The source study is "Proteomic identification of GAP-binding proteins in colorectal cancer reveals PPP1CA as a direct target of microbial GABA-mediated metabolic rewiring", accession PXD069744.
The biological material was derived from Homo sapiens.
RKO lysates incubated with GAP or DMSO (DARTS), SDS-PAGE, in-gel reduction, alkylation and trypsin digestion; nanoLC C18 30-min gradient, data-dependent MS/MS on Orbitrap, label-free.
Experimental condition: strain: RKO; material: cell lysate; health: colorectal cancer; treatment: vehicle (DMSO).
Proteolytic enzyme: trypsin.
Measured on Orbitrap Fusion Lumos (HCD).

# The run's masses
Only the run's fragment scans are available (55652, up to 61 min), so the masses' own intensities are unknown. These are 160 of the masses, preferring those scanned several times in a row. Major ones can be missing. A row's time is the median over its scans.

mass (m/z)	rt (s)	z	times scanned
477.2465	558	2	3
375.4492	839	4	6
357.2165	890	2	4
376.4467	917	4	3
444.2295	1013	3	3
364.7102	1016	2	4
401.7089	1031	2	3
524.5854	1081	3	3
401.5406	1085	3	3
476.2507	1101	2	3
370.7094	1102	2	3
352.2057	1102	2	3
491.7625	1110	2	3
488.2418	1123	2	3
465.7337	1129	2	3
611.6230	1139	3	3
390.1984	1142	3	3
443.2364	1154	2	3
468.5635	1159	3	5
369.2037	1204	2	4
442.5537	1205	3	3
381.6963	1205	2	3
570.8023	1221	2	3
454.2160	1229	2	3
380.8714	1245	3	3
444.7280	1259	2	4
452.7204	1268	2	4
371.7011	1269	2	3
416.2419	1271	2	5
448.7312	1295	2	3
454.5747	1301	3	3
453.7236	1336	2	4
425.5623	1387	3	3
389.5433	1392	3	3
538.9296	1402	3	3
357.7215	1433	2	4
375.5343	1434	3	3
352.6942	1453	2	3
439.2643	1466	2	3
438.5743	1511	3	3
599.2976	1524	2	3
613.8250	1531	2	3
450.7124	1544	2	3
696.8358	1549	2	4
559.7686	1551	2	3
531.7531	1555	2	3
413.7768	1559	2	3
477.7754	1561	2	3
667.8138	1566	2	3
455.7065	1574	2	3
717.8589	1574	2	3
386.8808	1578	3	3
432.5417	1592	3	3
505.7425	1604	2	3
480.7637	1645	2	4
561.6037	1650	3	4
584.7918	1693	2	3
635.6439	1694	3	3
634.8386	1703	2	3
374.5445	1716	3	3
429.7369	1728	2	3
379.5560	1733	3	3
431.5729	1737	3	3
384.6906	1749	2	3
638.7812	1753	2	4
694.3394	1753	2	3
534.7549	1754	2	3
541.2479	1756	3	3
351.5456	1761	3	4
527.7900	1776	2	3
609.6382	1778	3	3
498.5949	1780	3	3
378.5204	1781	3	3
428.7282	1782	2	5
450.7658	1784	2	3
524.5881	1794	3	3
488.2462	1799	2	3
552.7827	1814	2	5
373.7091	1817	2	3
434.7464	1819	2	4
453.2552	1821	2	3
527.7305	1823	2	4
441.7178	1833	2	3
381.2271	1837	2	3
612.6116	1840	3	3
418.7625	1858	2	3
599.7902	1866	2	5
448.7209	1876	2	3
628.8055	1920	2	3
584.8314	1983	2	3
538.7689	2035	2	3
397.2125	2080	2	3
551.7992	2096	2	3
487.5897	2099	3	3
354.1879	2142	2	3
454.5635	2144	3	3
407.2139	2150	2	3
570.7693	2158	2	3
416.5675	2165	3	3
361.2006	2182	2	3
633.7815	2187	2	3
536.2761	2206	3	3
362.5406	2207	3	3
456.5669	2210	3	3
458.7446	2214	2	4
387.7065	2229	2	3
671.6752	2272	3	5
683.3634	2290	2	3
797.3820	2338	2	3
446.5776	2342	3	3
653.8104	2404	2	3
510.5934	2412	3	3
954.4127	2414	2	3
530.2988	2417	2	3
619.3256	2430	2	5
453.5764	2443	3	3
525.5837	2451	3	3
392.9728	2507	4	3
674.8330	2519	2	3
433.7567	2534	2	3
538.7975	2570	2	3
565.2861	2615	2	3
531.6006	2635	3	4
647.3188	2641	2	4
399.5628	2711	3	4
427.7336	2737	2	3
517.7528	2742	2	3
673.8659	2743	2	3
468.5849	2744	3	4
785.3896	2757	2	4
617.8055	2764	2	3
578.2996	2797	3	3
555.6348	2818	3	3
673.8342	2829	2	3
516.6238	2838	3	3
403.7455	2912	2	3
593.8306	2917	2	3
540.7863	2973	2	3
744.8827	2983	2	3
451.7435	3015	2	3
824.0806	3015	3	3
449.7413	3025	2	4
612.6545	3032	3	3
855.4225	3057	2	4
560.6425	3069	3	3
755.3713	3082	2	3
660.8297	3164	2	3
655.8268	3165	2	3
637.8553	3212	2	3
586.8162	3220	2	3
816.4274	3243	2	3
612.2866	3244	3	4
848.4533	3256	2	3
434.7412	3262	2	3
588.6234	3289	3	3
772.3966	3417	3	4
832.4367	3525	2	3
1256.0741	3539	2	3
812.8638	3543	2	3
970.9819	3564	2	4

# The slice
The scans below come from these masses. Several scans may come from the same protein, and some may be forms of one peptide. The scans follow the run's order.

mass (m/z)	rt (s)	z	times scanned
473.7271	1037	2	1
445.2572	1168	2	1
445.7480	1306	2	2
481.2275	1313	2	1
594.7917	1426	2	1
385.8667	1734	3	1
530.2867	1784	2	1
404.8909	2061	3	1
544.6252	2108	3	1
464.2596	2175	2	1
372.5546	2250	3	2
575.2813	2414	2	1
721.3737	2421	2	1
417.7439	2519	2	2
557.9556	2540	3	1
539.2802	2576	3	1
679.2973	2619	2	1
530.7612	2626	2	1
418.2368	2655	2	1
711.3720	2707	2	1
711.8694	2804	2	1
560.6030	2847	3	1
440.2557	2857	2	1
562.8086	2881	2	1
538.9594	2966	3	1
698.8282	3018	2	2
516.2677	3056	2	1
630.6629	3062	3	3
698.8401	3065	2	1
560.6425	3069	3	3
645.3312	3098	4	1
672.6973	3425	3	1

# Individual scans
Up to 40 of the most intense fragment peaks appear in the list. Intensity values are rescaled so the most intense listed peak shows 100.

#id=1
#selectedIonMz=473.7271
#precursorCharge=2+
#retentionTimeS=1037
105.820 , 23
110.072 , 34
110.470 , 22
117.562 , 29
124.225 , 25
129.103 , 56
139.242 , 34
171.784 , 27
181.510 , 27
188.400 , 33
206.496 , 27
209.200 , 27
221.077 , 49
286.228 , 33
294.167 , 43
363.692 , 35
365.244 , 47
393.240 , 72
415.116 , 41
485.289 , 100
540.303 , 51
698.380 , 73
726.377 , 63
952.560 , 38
Peptide call: RHVFGESD, strong, 95%
From: Triosephosphate isomerase (TPI1, P60174)
Annotated peaks: 110.072 (Imm-H) | 221.077 (y2+) | 294.167 (b2+) | 363.692 (b6++) | 365.244 (a3+) | 393.240 (b3+) | 540.303 (b4+) | 698.380 (a6+) | 726.377 (b6+)

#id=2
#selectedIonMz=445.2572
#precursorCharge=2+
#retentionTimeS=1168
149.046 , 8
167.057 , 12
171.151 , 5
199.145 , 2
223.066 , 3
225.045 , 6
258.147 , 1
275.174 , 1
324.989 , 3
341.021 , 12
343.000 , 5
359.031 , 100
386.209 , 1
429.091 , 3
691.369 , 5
Peptide call: VVSSIEQK, strong, 90%
From: 14-3-3 protein zeta/delta (YWHAZ, P63104)
Annotated peaks: 171.151 (a2+) | 199.145 (b2+) | 258.147 (y2-NH3+) | 275.174 (y2+) | 386.209 (y3-H2O+) | 691.369 (y6+)

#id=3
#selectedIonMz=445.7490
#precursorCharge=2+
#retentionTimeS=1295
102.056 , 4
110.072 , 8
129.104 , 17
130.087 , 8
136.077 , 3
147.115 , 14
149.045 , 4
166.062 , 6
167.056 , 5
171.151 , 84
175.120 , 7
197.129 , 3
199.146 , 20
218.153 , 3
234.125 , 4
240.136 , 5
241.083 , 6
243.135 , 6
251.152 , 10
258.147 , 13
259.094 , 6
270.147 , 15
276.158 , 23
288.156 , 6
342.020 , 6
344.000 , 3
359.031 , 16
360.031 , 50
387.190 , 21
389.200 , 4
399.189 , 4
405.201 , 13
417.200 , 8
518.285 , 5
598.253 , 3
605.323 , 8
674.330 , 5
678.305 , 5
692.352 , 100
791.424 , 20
Compared with scan 2, the neutral mass is about 0.98 Da heavier. The peaks in common include that scan's b2+. Shifted by that mass: that scan's y2+ to 276.158, y6+ to 692.352.
Peptide call: VVSSIEQ[Deamidated]K, very strong, 99%
From: 14-3-3 protein zeta/delta (YWHAZ, P63104)
Annotated peaks: 102.056 (Imm-E) | 129.104 (y1-H2O+) | 130.087 (y1-NH3+) | 147.115 (y1+) | 171.151 (a2+) | 199.146 (b2+) | 241.083 (int EQ[Deamidated]-H2O) | 243.135 (int IE) | 258.147 (y2-H2O+) | 259.094 (int EQ[Deamidated]) | 270.147 (int SSI-H2O) | 276.158 (y2+) | 288.156 (int SSI) | 387.190 (y3-H2O+) | 405.201 (y3+) | 417.200 (int SSIE) | 518.285 (y4+) | 605.323 (y5+) | 674.330 (y6-H2O+) | 692.352 (y6+) | 791.424 (y7+)

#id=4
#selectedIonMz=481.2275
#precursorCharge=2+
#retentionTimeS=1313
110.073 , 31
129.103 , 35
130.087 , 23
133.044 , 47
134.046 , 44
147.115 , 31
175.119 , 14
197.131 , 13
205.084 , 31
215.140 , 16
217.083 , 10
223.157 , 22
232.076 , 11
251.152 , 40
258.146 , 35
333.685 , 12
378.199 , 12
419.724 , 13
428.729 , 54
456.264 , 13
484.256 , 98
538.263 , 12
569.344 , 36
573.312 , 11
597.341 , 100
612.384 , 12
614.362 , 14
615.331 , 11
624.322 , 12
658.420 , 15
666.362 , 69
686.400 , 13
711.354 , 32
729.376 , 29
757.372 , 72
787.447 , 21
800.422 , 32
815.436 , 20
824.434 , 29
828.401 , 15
Peptide call: RPTEIC[Carbamidomethyl]AD, strong, 95%
From: Calpain-2 catalytic subunit (CAPN2, P17655)
Annotated peaks: 133.044 (Imm-C(cam)) | 134.046 (y1+) | 205.084 (y2+) | 484.256 (b4+) | 569.344 (a5+) | 597.341 (b5+) | 729.376 (a6+) | 757.372 (b6+) | 828.401 (b7+)

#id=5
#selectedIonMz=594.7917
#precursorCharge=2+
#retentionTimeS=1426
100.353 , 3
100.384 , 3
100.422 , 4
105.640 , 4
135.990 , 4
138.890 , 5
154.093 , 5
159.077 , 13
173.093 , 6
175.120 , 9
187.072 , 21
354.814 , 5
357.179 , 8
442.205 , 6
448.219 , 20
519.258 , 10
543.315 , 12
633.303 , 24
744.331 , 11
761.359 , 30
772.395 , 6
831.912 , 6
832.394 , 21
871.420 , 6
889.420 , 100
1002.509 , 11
Peptide call: DALGAQNASGER, very strong, 99%
From: Asparaginyl-tRNA synthetase (NARS2, Q96I59)
Annotated peaks: 159.077 (a2+) | 175.120 (y1+) | 187.072 (b2+) | 357.179 (b4+) | 448.219 (y4+) | 519.258 (y5+) | 633.303 (y6+) | 744.331 (y7-NH3+) | 761.359 (y7+) | 832.394 (y8+) | 871.420 (y9-H2O+) | 889.420 (y9+) | 1002.509 (y10+)

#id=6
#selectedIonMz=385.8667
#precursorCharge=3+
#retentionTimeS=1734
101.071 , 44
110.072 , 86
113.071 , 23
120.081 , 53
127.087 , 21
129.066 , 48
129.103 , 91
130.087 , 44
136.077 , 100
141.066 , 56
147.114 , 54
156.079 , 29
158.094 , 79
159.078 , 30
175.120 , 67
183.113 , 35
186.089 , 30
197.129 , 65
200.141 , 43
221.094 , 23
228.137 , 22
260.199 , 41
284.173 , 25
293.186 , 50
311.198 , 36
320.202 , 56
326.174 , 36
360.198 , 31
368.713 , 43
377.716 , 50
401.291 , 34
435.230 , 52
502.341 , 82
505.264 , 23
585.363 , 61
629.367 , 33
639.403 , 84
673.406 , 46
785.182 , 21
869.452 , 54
Peptide call: GAGTDDHTLIR, very strong, 99%
From: Annexin A5 (ANXA5, P08758)
Annotated peaks: 101.071 (a2+) | 110.072 (Imm-H) | 129.066 (b2+) | 141.066 (int GT-H2O) | 158.094 (a3+) | 159.078 (int GT) | 175.120 (y1+) | 186.089 (b3+) | 311.198 (y5-H2O++) | 320.202 (y5++) | 368.713 (y6-H2O++) | 377.716 (y6++) | 401.291 (y3+) | 435.230 (y7++) | 502.341 (y4+) | 505.264 (y9-H2O++) | 639.403 (y5+) | 869.452 (y7+)

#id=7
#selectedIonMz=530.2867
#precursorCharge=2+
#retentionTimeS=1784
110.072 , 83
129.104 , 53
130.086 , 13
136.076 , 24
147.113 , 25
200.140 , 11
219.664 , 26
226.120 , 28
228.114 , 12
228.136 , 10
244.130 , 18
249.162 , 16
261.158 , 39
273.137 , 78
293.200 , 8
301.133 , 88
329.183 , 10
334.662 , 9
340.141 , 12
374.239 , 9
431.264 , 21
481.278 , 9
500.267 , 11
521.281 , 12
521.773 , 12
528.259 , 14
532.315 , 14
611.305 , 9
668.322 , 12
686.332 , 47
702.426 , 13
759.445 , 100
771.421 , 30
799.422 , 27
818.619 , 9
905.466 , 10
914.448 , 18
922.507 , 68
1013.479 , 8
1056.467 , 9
Peptide call: HYGGLTGLNK, very strong, 99%
From: Phosphoglycerate mutase 1 (PGAM1, P18669) (or a close relative)
Annotated peaks: 110.072 (Imm-H) | 129.104 (y1-H2O+) | 130.086 (y1-NH3+) | 136.076 (Imm-Y) | 147.113 (y1+) | 200.140 (int LN-CO) | 228.136 (int LN) | 244.130 (y2-NH3+) | 261.158 (y2+) | 273.137 (a2+) | 301.133 (b2+) | 329.183 (int GGLT) | 334.662 (b7-H2O++) | 340.141 (b3-H2O+) | 374.239 (y3+) | 431.264 (y4+) | 500.267 (a5+) | 521.281 (parent-H2O++) | 521.773 (parent-NH3++) | 528.259 (b5+) | 532.315 (y5+) | 611.305 (b6-H2O+) | 668.322 (b7-H2O+) | 686.332 (b7+) | 702.426 (y7+) | 759.445 (y8+) | 771.421 (a8+) | 799.422 (b8+) | 905.466 (y9-NH3+) | 922.507 (y9+)

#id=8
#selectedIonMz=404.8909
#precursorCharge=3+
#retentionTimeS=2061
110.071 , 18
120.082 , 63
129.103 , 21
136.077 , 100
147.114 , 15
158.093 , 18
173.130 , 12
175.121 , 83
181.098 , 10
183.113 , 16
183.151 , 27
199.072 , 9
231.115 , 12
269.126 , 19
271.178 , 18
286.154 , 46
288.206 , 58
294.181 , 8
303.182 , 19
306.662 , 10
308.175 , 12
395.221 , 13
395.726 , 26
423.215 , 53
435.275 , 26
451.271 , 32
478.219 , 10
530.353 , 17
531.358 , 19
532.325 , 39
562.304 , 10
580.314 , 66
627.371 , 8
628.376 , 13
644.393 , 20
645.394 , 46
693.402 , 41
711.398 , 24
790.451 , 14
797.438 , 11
Peptide call: ERHPLEYLR, very strong, 99%
From: Asparaginyl-tRNA synthetase (NARS2, Q96I59)
Annotated peaks: 110.071 (Imm-H) | 136.077 (Imm-Y) | 158.093 (y1-NH3+) | 175.121 (y1+) | 269.126 (b2-NH3+) | 271.178 (y2-NH3+) | 286.154 (b2+) | 288.206 (y2+) | 308.175 (b5-H2O++) | 395.221 (a3+) | 395.726 (y6++) | 423.215 (b3+) | 451.271 (y3+) | 562.304 (y4-H2O+) | 580.314 (y4+) | 693.402 (y5+) | 790.451 (y6+)

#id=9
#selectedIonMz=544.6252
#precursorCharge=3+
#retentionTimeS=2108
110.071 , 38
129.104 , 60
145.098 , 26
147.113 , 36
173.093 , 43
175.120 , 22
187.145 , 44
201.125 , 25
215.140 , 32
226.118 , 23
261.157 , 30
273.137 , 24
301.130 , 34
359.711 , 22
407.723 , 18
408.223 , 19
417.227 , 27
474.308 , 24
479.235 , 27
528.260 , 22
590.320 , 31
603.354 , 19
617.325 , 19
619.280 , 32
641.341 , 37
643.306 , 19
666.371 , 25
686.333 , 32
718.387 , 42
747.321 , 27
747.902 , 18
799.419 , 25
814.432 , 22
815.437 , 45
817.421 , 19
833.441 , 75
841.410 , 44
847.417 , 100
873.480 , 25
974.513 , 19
Against scan 7, this peptide measures about 572.29 Da heavier. The peaks in common include scan 7's b2+, b5+, b7+, b8+ and y1+. Moved by the same mass: that scan's y2+ to 833.441 (y8+ here).
Peptide call: HYGGLTGLN[Deamidated]KAETAAK, very strong, 99%
From: Phosphoglycerate mutase 1 (PGAM1, P18669) (or a close relative)
Annotated peaks: 110.071 (Imm-H) | 129.104 (y1-H2O+) | 145.098 (y3++) | 147.113 (y1+) | 173.093 (int TA) | 187.145 (int LT-CO) | 201.125 (y2-NH3+) | 215.140 (int LT) | 273.137 (a2+) | 301.130 (b2+) | 359.711 (y7++) | 408.223 (y8-H2O++) | 417.227 (y8++) | 528.260 (b5+) | 590.320 (y6+) | 666.371 (y14++) | 686.333 (b7+) | 747.902 (y15++) | 799.419 (b8+) | 815.437 (y8-H2O+) | 833.441 (y8+)

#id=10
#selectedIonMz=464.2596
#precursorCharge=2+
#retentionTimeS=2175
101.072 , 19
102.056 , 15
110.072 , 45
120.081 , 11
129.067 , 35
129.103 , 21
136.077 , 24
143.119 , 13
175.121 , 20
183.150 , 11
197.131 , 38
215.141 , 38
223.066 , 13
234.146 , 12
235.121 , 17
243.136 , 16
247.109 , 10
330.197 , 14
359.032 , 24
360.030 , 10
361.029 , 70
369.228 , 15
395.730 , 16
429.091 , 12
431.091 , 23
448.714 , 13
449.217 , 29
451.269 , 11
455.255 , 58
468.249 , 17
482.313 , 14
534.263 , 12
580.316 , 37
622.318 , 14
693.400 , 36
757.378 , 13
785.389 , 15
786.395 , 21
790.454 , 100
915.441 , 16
Against scan 8, this peptide measures about 285.15 Da lighter. The peaks in common include scan 8's y1+, y3+, y4+, y5+, y6+ and y6++.
Peptide call: HPLEYLR, strong, 95%
From: Asparaginyl-tRNA synthetase (NARS2, Q96I59)
Annotated peaks: 102.056 (Imm-E) | 110.072 (Imm-H) | 136.077 (Imm-Y) | 175.121 (y1+) | 235.121 (b2+) | 330.197 (b3-H2O+) | 395.730 (y6++) | 451.269 (y3+) | 455.255 (parent-H2O++) | 580.316 (y4+) | 693.400 (y5+) | 790.454 (y6+)

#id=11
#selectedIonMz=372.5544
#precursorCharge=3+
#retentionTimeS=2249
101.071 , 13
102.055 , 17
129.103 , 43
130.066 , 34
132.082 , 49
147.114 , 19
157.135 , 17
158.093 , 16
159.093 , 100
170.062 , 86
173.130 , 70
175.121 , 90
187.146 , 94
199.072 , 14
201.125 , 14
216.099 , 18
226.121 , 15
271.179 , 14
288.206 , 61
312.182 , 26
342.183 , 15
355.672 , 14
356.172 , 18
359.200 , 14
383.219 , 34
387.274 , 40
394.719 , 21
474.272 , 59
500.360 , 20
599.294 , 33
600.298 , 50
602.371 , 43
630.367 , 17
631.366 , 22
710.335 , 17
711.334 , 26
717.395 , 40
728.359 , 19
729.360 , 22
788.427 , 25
Peptide call: TLLADKGEIR, very strong, 99%
From: Metastasis-associated protein MTA1 (MTA1, Q13330) (or a close relative)
Annotated peaks: 102.055 (Imm-E) | 158.093 (y1-NH3+) | 175.121 (y1+) | 187.146 (a2+) | 271.179 (y2-NH3+) | 288.206 (y2+) | 359.200 (y6++) | 394.719 (y7++) | 474.272 (y4+) | 602.371 (y5+) | 717.395 (y6+) | 788.427 (y7+)

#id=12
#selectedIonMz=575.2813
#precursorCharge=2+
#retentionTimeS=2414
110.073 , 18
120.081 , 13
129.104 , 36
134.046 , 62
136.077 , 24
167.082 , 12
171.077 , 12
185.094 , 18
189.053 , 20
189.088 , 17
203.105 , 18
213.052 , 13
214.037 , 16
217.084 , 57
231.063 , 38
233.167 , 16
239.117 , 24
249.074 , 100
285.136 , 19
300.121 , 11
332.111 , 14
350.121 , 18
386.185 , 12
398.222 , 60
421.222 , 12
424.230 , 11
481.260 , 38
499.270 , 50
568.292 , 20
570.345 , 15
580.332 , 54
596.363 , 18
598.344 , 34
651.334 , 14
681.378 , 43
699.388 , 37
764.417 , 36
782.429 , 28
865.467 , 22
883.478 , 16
Peptide call: IFHTVTTTDD, very strong, 99%
From: Eukaryotic translation initiation factor 3 subunit D (EIF3D, O15371)
Annotated peaks: 110.073 (Imm-H) | 120.081 (Imm-F) | 134.046 (y1+) | 185.094 (int TT-H2O) | 189.088 (int TD-CO) | 203.105 (int TT) | 217.084 (int TD) | 231.063 (y2-H2O+) | 233.167 (a2+) | 239.117 (int HT) | 249.074 (y2+) | 285.136 (int FH) | 332.111 (y3-H2O+) | 350.121 (y3+) | 386.185 (int FHT) | 398.222 (b3+) | 481.260 (b4-H2O+) | 499.270 (b4+) | 570.345 (a5+) | 580.332 (b5-H2O+) | 598.344 (b5+) | 681.378 (b6-H2O+) | 699.388 (b6+) | 782.429 (b7-H2O+) | 883.478 (b8-H2O+)

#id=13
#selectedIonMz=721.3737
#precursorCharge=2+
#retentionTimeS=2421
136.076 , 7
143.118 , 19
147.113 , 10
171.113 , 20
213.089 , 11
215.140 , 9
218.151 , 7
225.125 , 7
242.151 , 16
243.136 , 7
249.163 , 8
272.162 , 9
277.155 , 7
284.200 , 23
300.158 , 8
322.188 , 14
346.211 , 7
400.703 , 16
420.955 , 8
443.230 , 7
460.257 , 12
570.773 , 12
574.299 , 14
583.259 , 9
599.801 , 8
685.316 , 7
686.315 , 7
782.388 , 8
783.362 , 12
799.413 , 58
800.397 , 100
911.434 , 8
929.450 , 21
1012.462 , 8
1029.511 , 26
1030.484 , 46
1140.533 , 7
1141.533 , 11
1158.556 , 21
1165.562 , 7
Peptide call: GLLQTEPQ[Deamidated]NNQAK, strong, 90%; GLLQTEPQN[Deamidated]NQAK, very weak, 10%
The fragments leave the site open.
From: Mitochondrial fission 1 protein (FIS1, Q9Y3D6)
Annotated peaks for the first candidate: 143.118 (a2+) | 147.113 (y1+) | 171.113 (b2+) | 218.151 (y2+) | 242.151 (int LQ) | 284.200 (b3+) | 346.211 (y3+) | 400.703 (y7++) | 443.230 (y4-NH3+) | 460.257 (y4+) | 570.773 (y10-H2O++) | 574.299 (y5+) | 686.315 (y6-NH3+) | 783.362 (y7-NH3+) | 800.397 (y7+) | 911.434 (y8-H2O+) | 929.450 (y8+) | 1012.462 (y9-H2O+) | 1030.484 (y9+) | 1140.533 (y10-H2O+) | 1141.533 (y10-NH3+) | 1158.556 (y10+)

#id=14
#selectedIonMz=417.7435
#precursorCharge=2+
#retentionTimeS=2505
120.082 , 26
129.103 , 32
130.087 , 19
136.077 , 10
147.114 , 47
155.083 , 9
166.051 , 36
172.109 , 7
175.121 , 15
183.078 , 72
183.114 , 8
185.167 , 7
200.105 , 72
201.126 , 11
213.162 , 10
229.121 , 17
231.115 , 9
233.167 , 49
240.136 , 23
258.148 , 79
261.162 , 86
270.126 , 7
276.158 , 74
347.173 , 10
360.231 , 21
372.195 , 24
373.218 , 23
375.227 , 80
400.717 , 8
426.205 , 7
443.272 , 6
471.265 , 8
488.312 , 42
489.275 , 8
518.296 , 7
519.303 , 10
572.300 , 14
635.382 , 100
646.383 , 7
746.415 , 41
Peptide call: AQFLVEK, very strong, 99%
From: Prohibitin-2 (PHB2, Q99623)
Annotated peaks: 120.082 (Imm-F) | 129.103 (y1-H2O+) | 130.087 (y1-NH3+) | 147.114 (y1+) | 172.109 (a2+) | 183.078 (b2-NH3+) | 185.167 (int LV-CO) | 200.105 (b2+) | 201.126 (int VE-CO) | 213.162 (int LV) | 229.121 (int VE) | 233.167 (int FL-CO) | 258.148 (y2-H2O+) | 261.162 (int FL) | 276.158 (y2+) | 347.173 (b3+) | 360.231 (int FLV) | 373.218 (y6-H2O++) | 375.227 (y3+) | 488.312 (y4+) | 489.275 (int FLVE) | 635.382 (y5+) | 746.415 (y6-NH3+)

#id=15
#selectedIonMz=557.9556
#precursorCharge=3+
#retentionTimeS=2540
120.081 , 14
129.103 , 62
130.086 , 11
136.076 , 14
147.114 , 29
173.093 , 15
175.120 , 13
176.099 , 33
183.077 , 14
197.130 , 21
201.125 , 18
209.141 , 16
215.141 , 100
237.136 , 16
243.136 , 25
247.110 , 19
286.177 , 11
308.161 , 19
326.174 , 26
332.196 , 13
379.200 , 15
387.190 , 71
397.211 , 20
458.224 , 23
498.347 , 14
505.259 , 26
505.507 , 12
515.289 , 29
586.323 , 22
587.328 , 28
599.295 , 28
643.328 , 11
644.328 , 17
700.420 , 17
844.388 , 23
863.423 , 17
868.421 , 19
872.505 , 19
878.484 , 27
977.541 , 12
Peptide call: RH[Carbamidomethyl]VFGESDELIGQK, very weak, 15%; RHVFGESD[Carbamidomethyl]ELIGQK, very weak, 5%; [Carbamidomethyl]-RHVFGESDELIGQK, very weak, 5%
The fragments leave the site open.
From: Triosephosphate isomerase (TPI1, P60174), if the peptide is right
Annotated peaks for the first candidate: 120.081 (Imm-F) | 129.103 (y1-H2O+) | 130.086 (y1-NH3+) | 147.114 (y1+) | 176.099 (b2++) | 332.196 (y3+)

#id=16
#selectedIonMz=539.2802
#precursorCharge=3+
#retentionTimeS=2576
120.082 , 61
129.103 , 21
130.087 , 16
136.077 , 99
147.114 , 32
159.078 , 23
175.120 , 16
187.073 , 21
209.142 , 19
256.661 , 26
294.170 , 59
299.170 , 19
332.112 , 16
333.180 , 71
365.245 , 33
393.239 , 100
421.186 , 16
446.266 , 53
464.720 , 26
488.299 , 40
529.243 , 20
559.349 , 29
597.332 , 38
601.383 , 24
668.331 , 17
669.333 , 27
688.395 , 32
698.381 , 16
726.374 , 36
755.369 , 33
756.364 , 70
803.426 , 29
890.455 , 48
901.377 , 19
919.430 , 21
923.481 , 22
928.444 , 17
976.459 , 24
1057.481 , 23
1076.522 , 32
Relative to scan 1, the neutral mass is about 669.38 Da heavier. The peaks in common include scan 1's b2+, b3+ and b6+. Shifted by that mass: scan 1's y2+ to 890.455 (y8+ here).
Peptide call: RHVFGESDELIGQ[Deamidated]K, very strong, 98%
From: Triosephosphate isomerase (TPI1, P60174)
Annotated peaks: 120.082 (Imm-F) | 129.103 (y1-H2O+) | 130.087 (y1-NH3+) | 147.114 (y1+) | 159.078 (int GE-CO) | 187.073 (int GE) | 294.170 (b2+) | 299.170 (b5++) | 332.112 (int ESD) | 333.180 (y3+) | 365.245 (a3+) | 393.239 (b3+) | 446.266 (y4+) | 464.720 (b8++) | 529.243 (b9++) | 559.349 (y5+) | 597.332 (b5+) | 688.395 (y6+) | 698.381 (a6+) | 726.374 (b6+) | 803.426 (y7+) | 890.455 (y8+) | 928.444 (b8+) | 1057.481 (b9+) | 1076.522 (y10+)

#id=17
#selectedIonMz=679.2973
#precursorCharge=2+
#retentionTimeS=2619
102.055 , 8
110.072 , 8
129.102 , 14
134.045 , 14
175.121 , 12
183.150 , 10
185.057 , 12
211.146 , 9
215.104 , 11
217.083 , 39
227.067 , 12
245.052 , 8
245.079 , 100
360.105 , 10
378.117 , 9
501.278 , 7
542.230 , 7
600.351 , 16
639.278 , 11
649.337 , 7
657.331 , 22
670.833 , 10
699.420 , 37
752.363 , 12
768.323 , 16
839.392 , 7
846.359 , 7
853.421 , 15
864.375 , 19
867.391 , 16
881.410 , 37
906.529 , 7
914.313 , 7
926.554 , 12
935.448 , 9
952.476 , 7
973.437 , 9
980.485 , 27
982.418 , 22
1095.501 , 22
Peptide call: LPPNTNDEVDED, very strong, 99%
From: Splicing factor 3B subunit 3 (SF3B3, Q15393)
Annotated peaks: 102.055 (Imm-E) | 134.045 (y1+) | 183.150 (a2+) | 211.146 (b2+) | 215.104 (int VD) | 245.079 (y2-H2O+) | 360.105 (y3-H2O+) | 378.117 (y3+) | 639.278 (int PPNTND) | 752.363 (b7+) | 864.375 (b8-NH3+) | 881.410 (b8+) | 952.476 (a9+) | 980.485 (b9+) | 1095.501 (b10+)

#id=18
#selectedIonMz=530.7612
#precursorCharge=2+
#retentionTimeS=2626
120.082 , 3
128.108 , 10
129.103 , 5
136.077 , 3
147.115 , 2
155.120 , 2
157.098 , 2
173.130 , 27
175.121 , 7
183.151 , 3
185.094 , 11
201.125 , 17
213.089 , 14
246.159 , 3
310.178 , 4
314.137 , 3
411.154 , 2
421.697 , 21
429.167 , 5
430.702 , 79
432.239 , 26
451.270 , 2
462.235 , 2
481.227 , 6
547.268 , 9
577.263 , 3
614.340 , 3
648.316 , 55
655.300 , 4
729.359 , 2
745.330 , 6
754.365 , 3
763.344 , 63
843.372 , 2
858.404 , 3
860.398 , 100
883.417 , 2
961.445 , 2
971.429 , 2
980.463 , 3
Peptide call: VTPDTDWAR, very strong, 99%
From: ATP-citrate synthase (ACLY, P53396)
Annotated peaks: 173.130 (a2+) | 175.121 (y1+) | 185.094 (int PD-CO) | 201.125 (b2+) | 213.089 (int PD) | 246.159 (y2+) | 314.137 (int TPD) | 421.697 (y7-H2O++) | 429.167 (int PDTD) | 430.702 (y7++) | 432.239 (y3+) | 481.227 (y8++) | 547.268 (y4+) | 648.316 (y5+) | 745.330 (y6-H2O+) | 763.344 (y6+) | 843.372 (y7-NH3+) | 860.398 (y7+) | 961.445 (y8+)
Probable co-eluting peptide: SDEDYLYR (2+, m/z 530.74): 451.270 (y3+) | 614.340 (y4+) | 729.359 (y5+) | 858.404 (y6+)

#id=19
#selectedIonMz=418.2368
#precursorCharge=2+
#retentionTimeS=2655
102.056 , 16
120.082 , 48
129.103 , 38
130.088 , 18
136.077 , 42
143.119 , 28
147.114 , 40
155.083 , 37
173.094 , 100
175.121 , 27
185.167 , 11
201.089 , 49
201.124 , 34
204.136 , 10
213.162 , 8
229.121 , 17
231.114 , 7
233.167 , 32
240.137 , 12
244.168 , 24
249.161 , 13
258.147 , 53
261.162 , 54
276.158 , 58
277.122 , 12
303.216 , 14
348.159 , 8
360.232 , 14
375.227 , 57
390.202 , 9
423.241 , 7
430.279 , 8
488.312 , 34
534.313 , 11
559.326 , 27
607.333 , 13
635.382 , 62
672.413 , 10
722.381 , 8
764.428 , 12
Compared with scan 14, the neutral mass is about 0.99 Da heavier. The peaks in common include scan 14's y1+, y2+, y3+, y4+ and y5+. Moved by the same mass: scan 14's b2+ to 201.089, b3+ to 348.159.
Peptide call: AQ[Deamidated]FLVEK, very strong, 99%
From: Prohibitin-2 (PHB2, Q99623)
Annotated peaks: 102.056 (Imm-E) | 120.082 (Imm-F) | 129.103 (y1-H2O+) | 130.088 (y1-NH3+) | 147.114 (y1+) | 173.094 (a2+) | 185.167 (int LV-CO) | 201.089 (b2+) | 201.124 (int VE-CO) | 213.162 (int LV) | 229.121 (int VE) | 233.167 (int FL-CO) | 258.147 (y2-H2O+) | 261.162 (int FL) | 276.158 (y2+) | 277.122 (int Q[Deamidated]F) | 348.159 (b3+) | 360.232 (int FLV) | 375.227 (y3+) | 488.312 (y4+) | 635.382 (y5+) | 764.428 (y6+)

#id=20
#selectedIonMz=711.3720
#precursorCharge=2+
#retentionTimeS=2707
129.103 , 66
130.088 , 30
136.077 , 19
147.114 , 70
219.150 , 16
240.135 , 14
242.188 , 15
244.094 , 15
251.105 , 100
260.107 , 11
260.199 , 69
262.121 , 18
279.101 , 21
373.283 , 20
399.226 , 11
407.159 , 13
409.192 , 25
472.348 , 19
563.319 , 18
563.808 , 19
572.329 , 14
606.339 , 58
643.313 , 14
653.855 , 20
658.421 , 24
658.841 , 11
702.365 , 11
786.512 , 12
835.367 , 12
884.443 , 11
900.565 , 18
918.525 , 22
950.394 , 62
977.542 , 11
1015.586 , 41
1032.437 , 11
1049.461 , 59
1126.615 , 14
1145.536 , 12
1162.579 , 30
Peptide call: DYQDNKADVILK, very strong, 99%
From: Eukaryotic translation initiation factor 1A, X-chromosomal (EIF1AX, P47813) (or a close relative)
Annotated peaks: 129.103 (y1-H2O+) | 130.088 (y1-NH3+) | 136.077 (Imm-Y) | 147.114 (y1+) | 242.188 (y2-H2O+) | 244.094 (int QD) | 251.105 (a2+) | 260.199 (y2+) | 279.101 (b2+) | 373.283 (y3+) | 399.226 (int ADVI) | 407.159 (b3+) | 472.348 (y4+) | 563.319 (y10-H2O++) | 563.808 (y10-NH3++) | 572.329 (y10++) | 653.855 (y11++) | 658.421 (y6+) | 702.365 (parent-H2O++) | 786.512 (y7+) | 835.367 (b7+) | 900.565 (y8+) | 950.394 (b8+) | 1015.586 (y9+) | 1032.437 (b9-NH3+) | 1049.461 (b9+) | 1126.615 (y10-NH3+) | 1145.536 (b10-NH3+)

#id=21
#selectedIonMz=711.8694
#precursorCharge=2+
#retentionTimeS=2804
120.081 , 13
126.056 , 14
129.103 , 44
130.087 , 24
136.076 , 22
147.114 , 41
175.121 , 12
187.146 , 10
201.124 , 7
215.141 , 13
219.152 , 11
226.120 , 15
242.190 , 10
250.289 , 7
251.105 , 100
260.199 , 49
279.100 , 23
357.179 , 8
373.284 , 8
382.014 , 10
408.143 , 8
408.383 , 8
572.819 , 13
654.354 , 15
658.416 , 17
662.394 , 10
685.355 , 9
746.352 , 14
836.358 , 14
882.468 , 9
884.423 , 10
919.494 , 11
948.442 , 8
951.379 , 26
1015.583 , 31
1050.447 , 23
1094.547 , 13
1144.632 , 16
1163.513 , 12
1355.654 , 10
Compared with scan 20, the neutral mass is about 0.99 Da heavier. Recurring here: that scan's b2+, y1+, y2+, y3+, y6+ and y9+. Moved by the same mass, divided by the ion's charge: that scan's b7+ to 836.358, b8+ to 951.379, b9+ to 1050.447, y10++ to 572.819, y11++ to 654.354.
Peptide call: DYQ[Deamidated]DNKADVILK, very strong, 99%
From: Eukaryotic translation initiation factor 1A, X-chromosomal (EIF1AX, P47813) (or a close relative)
Annotated peaks: 129.103 (y1-H2O+) | 130.087 (y1-NH3+) | 136.076 (Imm-Y) | 147.114 (y1+) | 242.190 (y2-H2O+) | 251.105 (a2+) | 260.199 (y2+) | 279.100 (b2+) | 373.284 (y3+) | 408.143 (b3+) | 572.819 (y10++) | 654.354 (y11++) | 658.416 (y6+) | 836.358 (b7+) | 951.379 (b8+) | 1015.583 (y9+) | 1050.447 (b9+) | 1144.632 (y10+)

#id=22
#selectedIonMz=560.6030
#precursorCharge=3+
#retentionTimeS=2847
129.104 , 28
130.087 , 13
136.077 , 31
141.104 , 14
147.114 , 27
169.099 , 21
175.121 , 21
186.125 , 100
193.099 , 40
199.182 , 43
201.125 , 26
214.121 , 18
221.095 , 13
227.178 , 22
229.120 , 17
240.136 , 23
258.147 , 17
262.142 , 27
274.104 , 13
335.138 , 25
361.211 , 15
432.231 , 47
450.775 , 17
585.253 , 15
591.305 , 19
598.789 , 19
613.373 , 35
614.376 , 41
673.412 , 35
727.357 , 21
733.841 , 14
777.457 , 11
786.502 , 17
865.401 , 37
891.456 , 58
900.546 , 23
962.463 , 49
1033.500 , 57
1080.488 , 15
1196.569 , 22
Peptide call: not identified

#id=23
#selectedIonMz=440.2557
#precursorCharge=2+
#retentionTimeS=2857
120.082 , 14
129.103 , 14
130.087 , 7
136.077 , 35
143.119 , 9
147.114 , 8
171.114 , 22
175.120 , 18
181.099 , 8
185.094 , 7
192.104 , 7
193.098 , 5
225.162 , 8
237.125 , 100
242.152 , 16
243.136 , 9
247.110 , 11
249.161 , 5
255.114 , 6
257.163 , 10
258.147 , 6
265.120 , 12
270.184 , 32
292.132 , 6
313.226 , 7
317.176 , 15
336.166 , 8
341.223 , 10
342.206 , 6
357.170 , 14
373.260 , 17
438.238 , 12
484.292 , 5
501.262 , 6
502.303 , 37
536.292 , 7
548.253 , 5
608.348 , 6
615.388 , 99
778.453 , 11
Peptide call: TYLEVVR, very strong, 99%
From: E3 UFM1-protein ligase 1 (UFL1, O94874)
Annotated peaks: 136.077 (Imm-Y) | 175.120 (y1+) | 237.125 (a2+) | 243.136 (int LE) | 247.110 (b2-H2O+) | 257.163 (y2-NH3+) | 265.120 (b2+) | 342.206 (int LEV) | 373.260 (y3+) | 484.292 (y4-H2O+) | 502.303 (y4+) | 615.388 (y5+) | 778.453 (y6+)

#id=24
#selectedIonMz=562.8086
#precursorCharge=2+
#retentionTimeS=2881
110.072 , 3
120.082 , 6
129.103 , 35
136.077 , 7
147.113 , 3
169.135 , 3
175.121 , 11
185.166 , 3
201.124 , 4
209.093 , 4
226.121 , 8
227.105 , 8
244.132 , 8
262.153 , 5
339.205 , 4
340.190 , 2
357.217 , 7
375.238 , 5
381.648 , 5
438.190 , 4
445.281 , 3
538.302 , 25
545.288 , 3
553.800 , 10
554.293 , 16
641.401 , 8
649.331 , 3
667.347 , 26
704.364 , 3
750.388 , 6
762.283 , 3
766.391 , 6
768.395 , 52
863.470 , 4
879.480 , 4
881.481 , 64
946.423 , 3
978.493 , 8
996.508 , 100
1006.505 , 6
Peptide call: KDLTEYLSR, very strong, 99%
From: Heterogeneous nuclear ribonucleoprotein D-like (HNRNPDL, O14979)
Annotated peaks: 136.077 (Imm-Y) | 175.121 (y1+) | 201.124 (int LS) | 226.121 (b2-H2O+) | 227.105 (b2-NH3+) | 244.132 (b2+) | 262.153 (y2+) | 339.205 (b3-H2O+) | 340.190 (b3-NH3+) | 357.217 (b3+) | 375.238 (y3+) | 538.302 (y4+) | 553.800 (parent-H2O++) | 554.293 (parent-NH3++) | 649.331 (y5-H2O+) | 667.347 (y5+) | 750.388 (y6-H2O+) | 768.395 (y6+) | 863.470 (y7-H2O+) | 881.481 (y7+) | 978.493 (y8-H2O+) | 996.508 (y8+)

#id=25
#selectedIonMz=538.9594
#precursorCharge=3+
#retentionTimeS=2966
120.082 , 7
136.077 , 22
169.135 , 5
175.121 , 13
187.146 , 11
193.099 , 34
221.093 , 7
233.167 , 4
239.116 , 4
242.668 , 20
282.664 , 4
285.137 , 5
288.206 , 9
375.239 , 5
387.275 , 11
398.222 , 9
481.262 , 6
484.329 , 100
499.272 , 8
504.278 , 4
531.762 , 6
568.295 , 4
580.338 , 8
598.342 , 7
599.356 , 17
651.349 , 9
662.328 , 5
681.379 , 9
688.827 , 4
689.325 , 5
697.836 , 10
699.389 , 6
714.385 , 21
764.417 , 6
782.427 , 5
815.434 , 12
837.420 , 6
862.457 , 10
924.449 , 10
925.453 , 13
Relative to scan 12, this peptide measures about 465.31 Da heavier. Shared peaks include that scan's b3+, b4+, b5+ and b6+. Moved by the same mass: that scan's y1+ to 599.356 (y5+ here), y2+ to 714.385 (y6+ here), y3+ to 815.434 (y7+ here).
Peptide call: IFHTVTTTDDPVIR, very strong, 99%
From: Eukaryotic translation initiation factor 3 subunit D (EIF3D, O15371)
Annotated peaks: 120.082 (Imm-F) | 175.121 (y1+) | 233.167 (a2+) | 239.116 (int HT) | 242.668 (y4++) | 285.137 (int FH) | 288.206 (y2+) | 387.275 (y3+) | 398.222 (b3+) | 481.262 (b4-H2O+) | 484.329 (y4+) | 499.272 (b4+) | 598.342 (b5+) | 599.356 (y5+) | 681.379 (b6-H2O+) | 699.389 (b6+) | 714.385 (y6+) | 782.427 (b7-H2O+) | 815.434 (y7+)
Probable co-eluting peptide: GYAFNHSADFETVR (3+, m/z 538.59): 221.093 (b2+) | 375.239 (y3+) | 651.349 (y5+) | 837.420 (y7+) | 924.449 (y8+)

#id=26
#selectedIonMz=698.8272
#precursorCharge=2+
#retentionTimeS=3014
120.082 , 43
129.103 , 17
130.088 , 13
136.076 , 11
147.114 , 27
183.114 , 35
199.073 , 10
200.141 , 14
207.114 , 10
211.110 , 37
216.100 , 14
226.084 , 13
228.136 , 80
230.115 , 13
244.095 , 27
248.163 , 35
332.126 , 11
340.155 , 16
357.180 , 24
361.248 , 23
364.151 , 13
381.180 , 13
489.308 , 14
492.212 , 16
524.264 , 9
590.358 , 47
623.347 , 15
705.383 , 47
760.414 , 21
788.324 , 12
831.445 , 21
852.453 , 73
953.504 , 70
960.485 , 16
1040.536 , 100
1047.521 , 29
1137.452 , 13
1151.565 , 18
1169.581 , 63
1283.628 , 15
Peptide call: DSFSEAHSEFLK, very strong, 99%
From: Protein disulfide-isomerase A3 (PDIA3, P30101)
Annotated peaks: 120.082 (Imm-F) | 129.103 (y1-H2O+) | 130.088 (y1-NH3+) | 147.114 (y1+) | 332.126 (b3-H2O+) | 524.264 (y9++) | 623.347 (y5+) | 760.414 (y6+) | 831.445 (y7+) | 960.485 (y8+) | 1047.521 (y9+) | 1137.452 (b10+)

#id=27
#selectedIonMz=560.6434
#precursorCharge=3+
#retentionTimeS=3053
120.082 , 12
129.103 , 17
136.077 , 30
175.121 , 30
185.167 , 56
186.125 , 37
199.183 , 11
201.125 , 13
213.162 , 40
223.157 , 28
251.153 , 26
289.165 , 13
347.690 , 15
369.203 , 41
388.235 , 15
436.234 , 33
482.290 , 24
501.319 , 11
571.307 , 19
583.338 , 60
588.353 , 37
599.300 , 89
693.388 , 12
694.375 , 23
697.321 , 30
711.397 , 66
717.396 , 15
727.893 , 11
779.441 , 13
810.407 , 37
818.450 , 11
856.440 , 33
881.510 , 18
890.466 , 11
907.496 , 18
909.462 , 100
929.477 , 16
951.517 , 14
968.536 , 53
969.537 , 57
Peptide call: HIANYISGIQTIGHR, very strong, 99%
From: Splicing factor 3B subunit 3 (SF3B3, Q15393)
Annotated peaks: 136.077 (Imm-Y) | 175.121 (y1+) | 201.125 (int IS) | 223.157 (a2+) | 251.153 (b2+) | 347.690 (b6-H2O++) | 369.203 (y3+) | 436.234 (b4+) | 482.290 (y4+) | 571.307 (a5+) | 583.338 (y5+) | 599.300 (b5+) | 693.388 (y6-H2O+) | 694.375 (b6-H2O+) | 711.397 (y6+) | 856.440 (b8+) | 881.510 (y8+) | 951.517 (b9-H2O+) | 968.536 (y9+) | 969.537 (y9+ isotope)

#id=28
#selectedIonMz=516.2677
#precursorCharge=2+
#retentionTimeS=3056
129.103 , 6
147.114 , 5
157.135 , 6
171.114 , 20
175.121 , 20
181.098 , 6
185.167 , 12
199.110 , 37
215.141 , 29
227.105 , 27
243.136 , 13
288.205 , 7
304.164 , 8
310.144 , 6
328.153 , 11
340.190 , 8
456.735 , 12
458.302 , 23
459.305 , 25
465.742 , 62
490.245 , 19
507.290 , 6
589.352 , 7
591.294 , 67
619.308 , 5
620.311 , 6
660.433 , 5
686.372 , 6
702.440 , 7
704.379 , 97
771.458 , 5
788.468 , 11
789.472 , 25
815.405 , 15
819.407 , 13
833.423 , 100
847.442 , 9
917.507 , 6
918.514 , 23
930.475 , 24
Peptide call: TPELTWER, very strong, 99%
From: S-adenosylhomocysteine hydrolase-like protein 1 (AHCYL1, O43865) (or a close relative)
Annotated peaks: 171.114 (a2+) | 175.121 (y1+) | 181.098 (b2-H2O+) | 199.110 (b2+) | 215.141 (int LT) | 227.105 (int PE) | 243.136 (int EL) | 304.164 (y2+) | 310.144 (b3-H2O+) | 328.153 (b3+) | 340.190 (int PEL) | 456.735 (y7-H2O++) | 465.742 (y7++) | 490.245 (y3+) | 591.294 (y4+) | 686.372 (y5-H2O+) | 704.379 (y5+) | 815.405 (y6-H2O+) | 833.423 (y6+) | 930.475 (y7+)

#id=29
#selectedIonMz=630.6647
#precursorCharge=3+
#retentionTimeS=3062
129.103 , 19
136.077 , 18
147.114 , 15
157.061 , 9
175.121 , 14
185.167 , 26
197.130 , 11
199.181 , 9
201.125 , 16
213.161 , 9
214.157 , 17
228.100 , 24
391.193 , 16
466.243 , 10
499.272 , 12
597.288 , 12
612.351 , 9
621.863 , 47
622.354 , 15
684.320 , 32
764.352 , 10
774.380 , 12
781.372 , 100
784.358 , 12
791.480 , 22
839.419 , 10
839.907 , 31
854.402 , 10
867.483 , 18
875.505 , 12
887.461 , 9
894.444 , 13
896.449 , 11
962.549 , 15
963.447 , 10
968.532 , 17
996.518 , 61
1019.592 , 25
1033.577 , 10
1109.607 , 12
Peptide call: VLSRPNAQ[Deamidated]ELPSMYQR, weak, 60%; VLSRPN[Deamidated]AQELPSMYQR, very weak, 35%
The fragments leave the site open.
From: Prohibitin-2 (PHB2, Q99623)
Annotated peaks for the first candidate: 136.077 (Imm-Y) | 175.121 (y1+) | 185.167 (a2+) | 201.125 (int LS) | 213.161 (b2+) | 391.193 (y6++) | 466.243 (y3+) | 597.288 (y4+) | 684.320 (y5+) | 764.352 (y6-NH3+) | 781.372 (y6+) | 839.419 (y14++) | 867.483 (b8+) | 894.444 (y7+) | 968.532 (a9+) | 996.518 (b9+) | 1109.607 (b10+)

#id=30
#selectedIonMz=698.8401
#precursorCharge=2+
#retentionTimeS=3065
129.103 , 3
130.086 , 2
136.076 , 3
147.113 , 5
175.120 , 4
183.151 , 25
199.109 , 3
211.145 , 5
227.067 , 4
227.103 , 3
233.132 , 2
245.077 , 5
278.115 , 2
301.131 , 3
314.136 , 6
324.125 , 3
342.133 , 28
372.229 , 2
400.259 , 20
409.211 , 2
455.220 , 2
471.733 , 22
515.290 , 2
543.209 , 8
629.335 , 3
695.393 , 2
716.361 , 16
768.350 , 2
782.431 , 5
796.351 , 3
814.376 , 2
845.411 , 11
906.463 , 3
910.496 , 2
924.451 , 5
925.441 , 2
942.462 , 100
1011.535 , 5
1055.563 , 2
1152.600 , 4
Peptide call: [Formyl]-SEPIPESNDGPVK, strong, 90%
From: Protein disulfide-isomerase A3 (PDIA3, P30101)
Annotated peaks: 129.103 (y1-H2O+) | 130.086 (y1-NH3+) | 147.113 (y1+) | 183.151 (int PI-CO) | 199.109 (int EP-CO) | 211.145 (int PI) | 227.067 (b2-H2O+) | 227.103 (int EP) | 245.077 (b2+) | 314.136 (a3+) | 324.125 (b3-H2O+) | 342.133 (b3+) | 400.259 (y4+) | 455.220 (b4+) | 471.733 (y9++) | 515.290 (y5+) | 543.209 (int PESND) | 629.335 (y6+) | 716.361 (y7+) | 768.350 (b7+) | 845.411 (y8+) | 924.451 (y9-H2O+) | 925.441 (y9-NH3+) | 942.462 (y9+) | 1055.563 (y10+) | 1152.600 (y11+)

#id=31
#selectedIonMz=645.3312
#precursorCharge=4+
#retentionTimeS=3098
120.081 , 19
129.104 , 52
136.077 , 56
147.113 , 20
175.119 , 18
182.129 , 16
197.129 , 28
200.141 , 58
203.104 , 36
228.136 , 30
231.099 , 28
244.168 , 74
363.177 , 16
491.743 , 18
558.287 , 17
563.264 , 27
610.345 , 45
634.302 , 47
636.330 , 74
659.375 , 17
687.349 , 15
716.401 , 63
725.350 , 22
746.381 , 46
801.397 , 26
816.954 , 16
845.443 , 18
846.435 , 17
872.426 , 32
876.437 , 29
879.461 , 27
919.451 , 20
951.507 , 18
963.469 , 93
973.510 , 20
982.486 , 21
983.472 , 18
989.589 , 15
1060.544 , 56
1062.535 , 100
Peptide call: KGEIC[Carbamidomethyl]HLLC[Carbamidomethyl]KPEYAYGSAGSLPK, strong, 90%
From: Peptidyl-prolyl cis-trans isomerase FKBP5 (FKBP5, Q13451)
Annotated peaks: 129.104 (y1-H2O+) | 136.077 (Imm-Y) | 147.113 (y1+) | 244.168 (y2+) | 363.177 (b6++) | 659.375 (y7+) | 716.401 (y8+) | 725.350 (b6+) | 879.461 (y9+) | 951.507 (b8+)

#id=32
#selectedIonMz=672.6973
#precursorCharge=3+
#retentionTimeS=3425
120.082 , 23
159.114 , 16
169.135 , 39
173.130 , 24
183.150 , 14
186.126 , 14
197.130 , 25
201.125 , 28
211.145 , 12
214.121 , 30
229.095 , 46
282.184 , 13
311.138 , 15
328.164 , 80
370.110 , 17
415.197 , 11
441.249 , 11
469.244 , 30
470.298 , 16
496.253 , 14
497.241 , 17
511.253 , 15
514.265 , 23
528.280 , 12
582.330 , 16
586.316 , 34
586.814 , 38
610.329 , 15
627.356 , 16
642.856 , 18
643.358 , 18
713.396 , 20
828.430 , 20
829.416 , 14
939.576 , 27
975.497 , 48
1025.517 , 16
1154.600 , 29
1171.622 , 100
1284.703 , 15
Peptide call: unknown

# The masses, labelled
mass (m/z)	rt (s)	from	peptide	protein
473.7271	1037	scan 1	RHVFGESD	TPI1
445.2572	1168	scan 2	VVSSIEQK	YWHAZ
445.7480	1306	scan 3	VVSSIEQ[Deamidated]K	YWHAZ
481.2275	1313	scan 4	RPTEIC[Carbamidomethyl]AD	CAPN2
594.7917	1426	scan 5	DALGAQNASGER	NARS2
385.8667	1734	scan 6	GAGTDDHTLIR	ANXA5
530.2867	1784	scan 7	HYGGLTGLNK	PGAM1 (or a close relative)
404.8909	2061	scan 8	ERHPLEYLR	NARS2
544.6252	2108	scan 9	HYGGLTGLN[Deamidated]KAETAAK	PGAM1 (or a close relative)
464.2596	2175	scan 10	HPLEYLR	NARS2
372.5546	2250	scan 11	TLLADKGEIR	MTA1 (or a close relative)
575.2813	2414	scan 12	IFHTVTTTDD	EIF3D
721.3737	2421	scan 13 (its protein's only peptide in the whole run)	GLLQTEPQ[Deamidated]NNQAK (site uncertain)	FIS1 (rests on one peptide)
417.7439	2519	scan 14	AQFLVEK	PHB2
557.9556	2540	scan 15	RH[Carbamidomethyl]VFGESDELIGQK (only a guess)	TPI1, if the peptide is right
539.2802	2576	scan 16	RHVFGESDELIGQ[Deamidated]K	TPI1
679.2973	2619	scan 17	LPPNTNDEVDED	SF3B3
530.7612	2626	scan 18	VTPDTDWAR	ACLY
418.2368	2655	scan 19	AQ[Deamidated]FLVEK	PHB2
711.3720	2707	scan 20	DYQDNKADVILK	EIF1AX (or a close relative)
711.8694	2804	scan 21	DYQ[Deamidated]DNKADVILK	EIF1AX (or a close relative)
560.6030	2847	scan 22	unlabelled	-
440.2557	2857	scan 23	TYLEVVR	UFL1
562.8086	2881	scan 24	KDLTEYLSR	HNRNPDL
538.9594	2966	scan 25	IFHTVTTTDDPVIR	EIF3D
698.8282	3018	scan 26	DSFSEAHSEFLK	PDIA3
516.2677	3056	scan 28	TPELTWER	AHCYL1 (or a close relative)
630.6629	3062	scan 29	VLSRPNAQ[Deamidated]ELPSMYQR (site uncertain)	PHB2
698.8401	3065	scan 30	[Formyl]-SEPIPESNDGPVK	PDIA3
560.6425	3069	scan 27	HIANYISGIQTIGHR	SF3B3
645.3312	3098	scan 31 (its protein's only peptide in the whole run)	KGEIC[Carbamidomethyl]HLLC[Carbamidomethyl]KPEYAYGSAGSLPK	FKBP5 (rests on one peptide)
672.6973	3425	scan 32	unlabelled	-

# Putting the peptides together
- Scans 1 and 16: 2 peptides of Triosephosphate isomerase (TPI1, P60174). These scans cover residues 100-113 of its 249 residues. Scan 15 may belong here too.
- Scans 5, 8 and 10: 3 peptides of Asparaginyl-tRNA synthetase (NARS2, Q96I59). These scans cover residues 32-43 and 132-140 of its 477 residues.
- Scans 7 and 9: 2 peptides of Phosphoglycerate mutase 1 (PGAM1, P18669). These scans cover residues 91-106 of its 254 residues. Each could also come from a close relative.
- Scans 12 and 25: 2 peptides of Eukaryotic translation initiation factor 3 subunit D (EIF3D, O15371). These scans cover residues 223-236 of its 548 residues.
- Scans 14, 19 and 29: 2 peptides of Prohibitin-2 (PHB2, Q99623). These scans cover residues 108-123 and 210-216 of its 299 residues.
- Scans 17 and 27: 2 peptides of Splicing factor 3B subunit 3 (SF3B3, Q15393). These scans cover residues 985-999 and 1058-1069 of its 1217 residues.
- Scans 26 and 30: 2 peptides of Protein disulfide-isomerase A3 (PDIA3, P30101). These scans cover residues 162-173 and 367-379 of its 505 residues.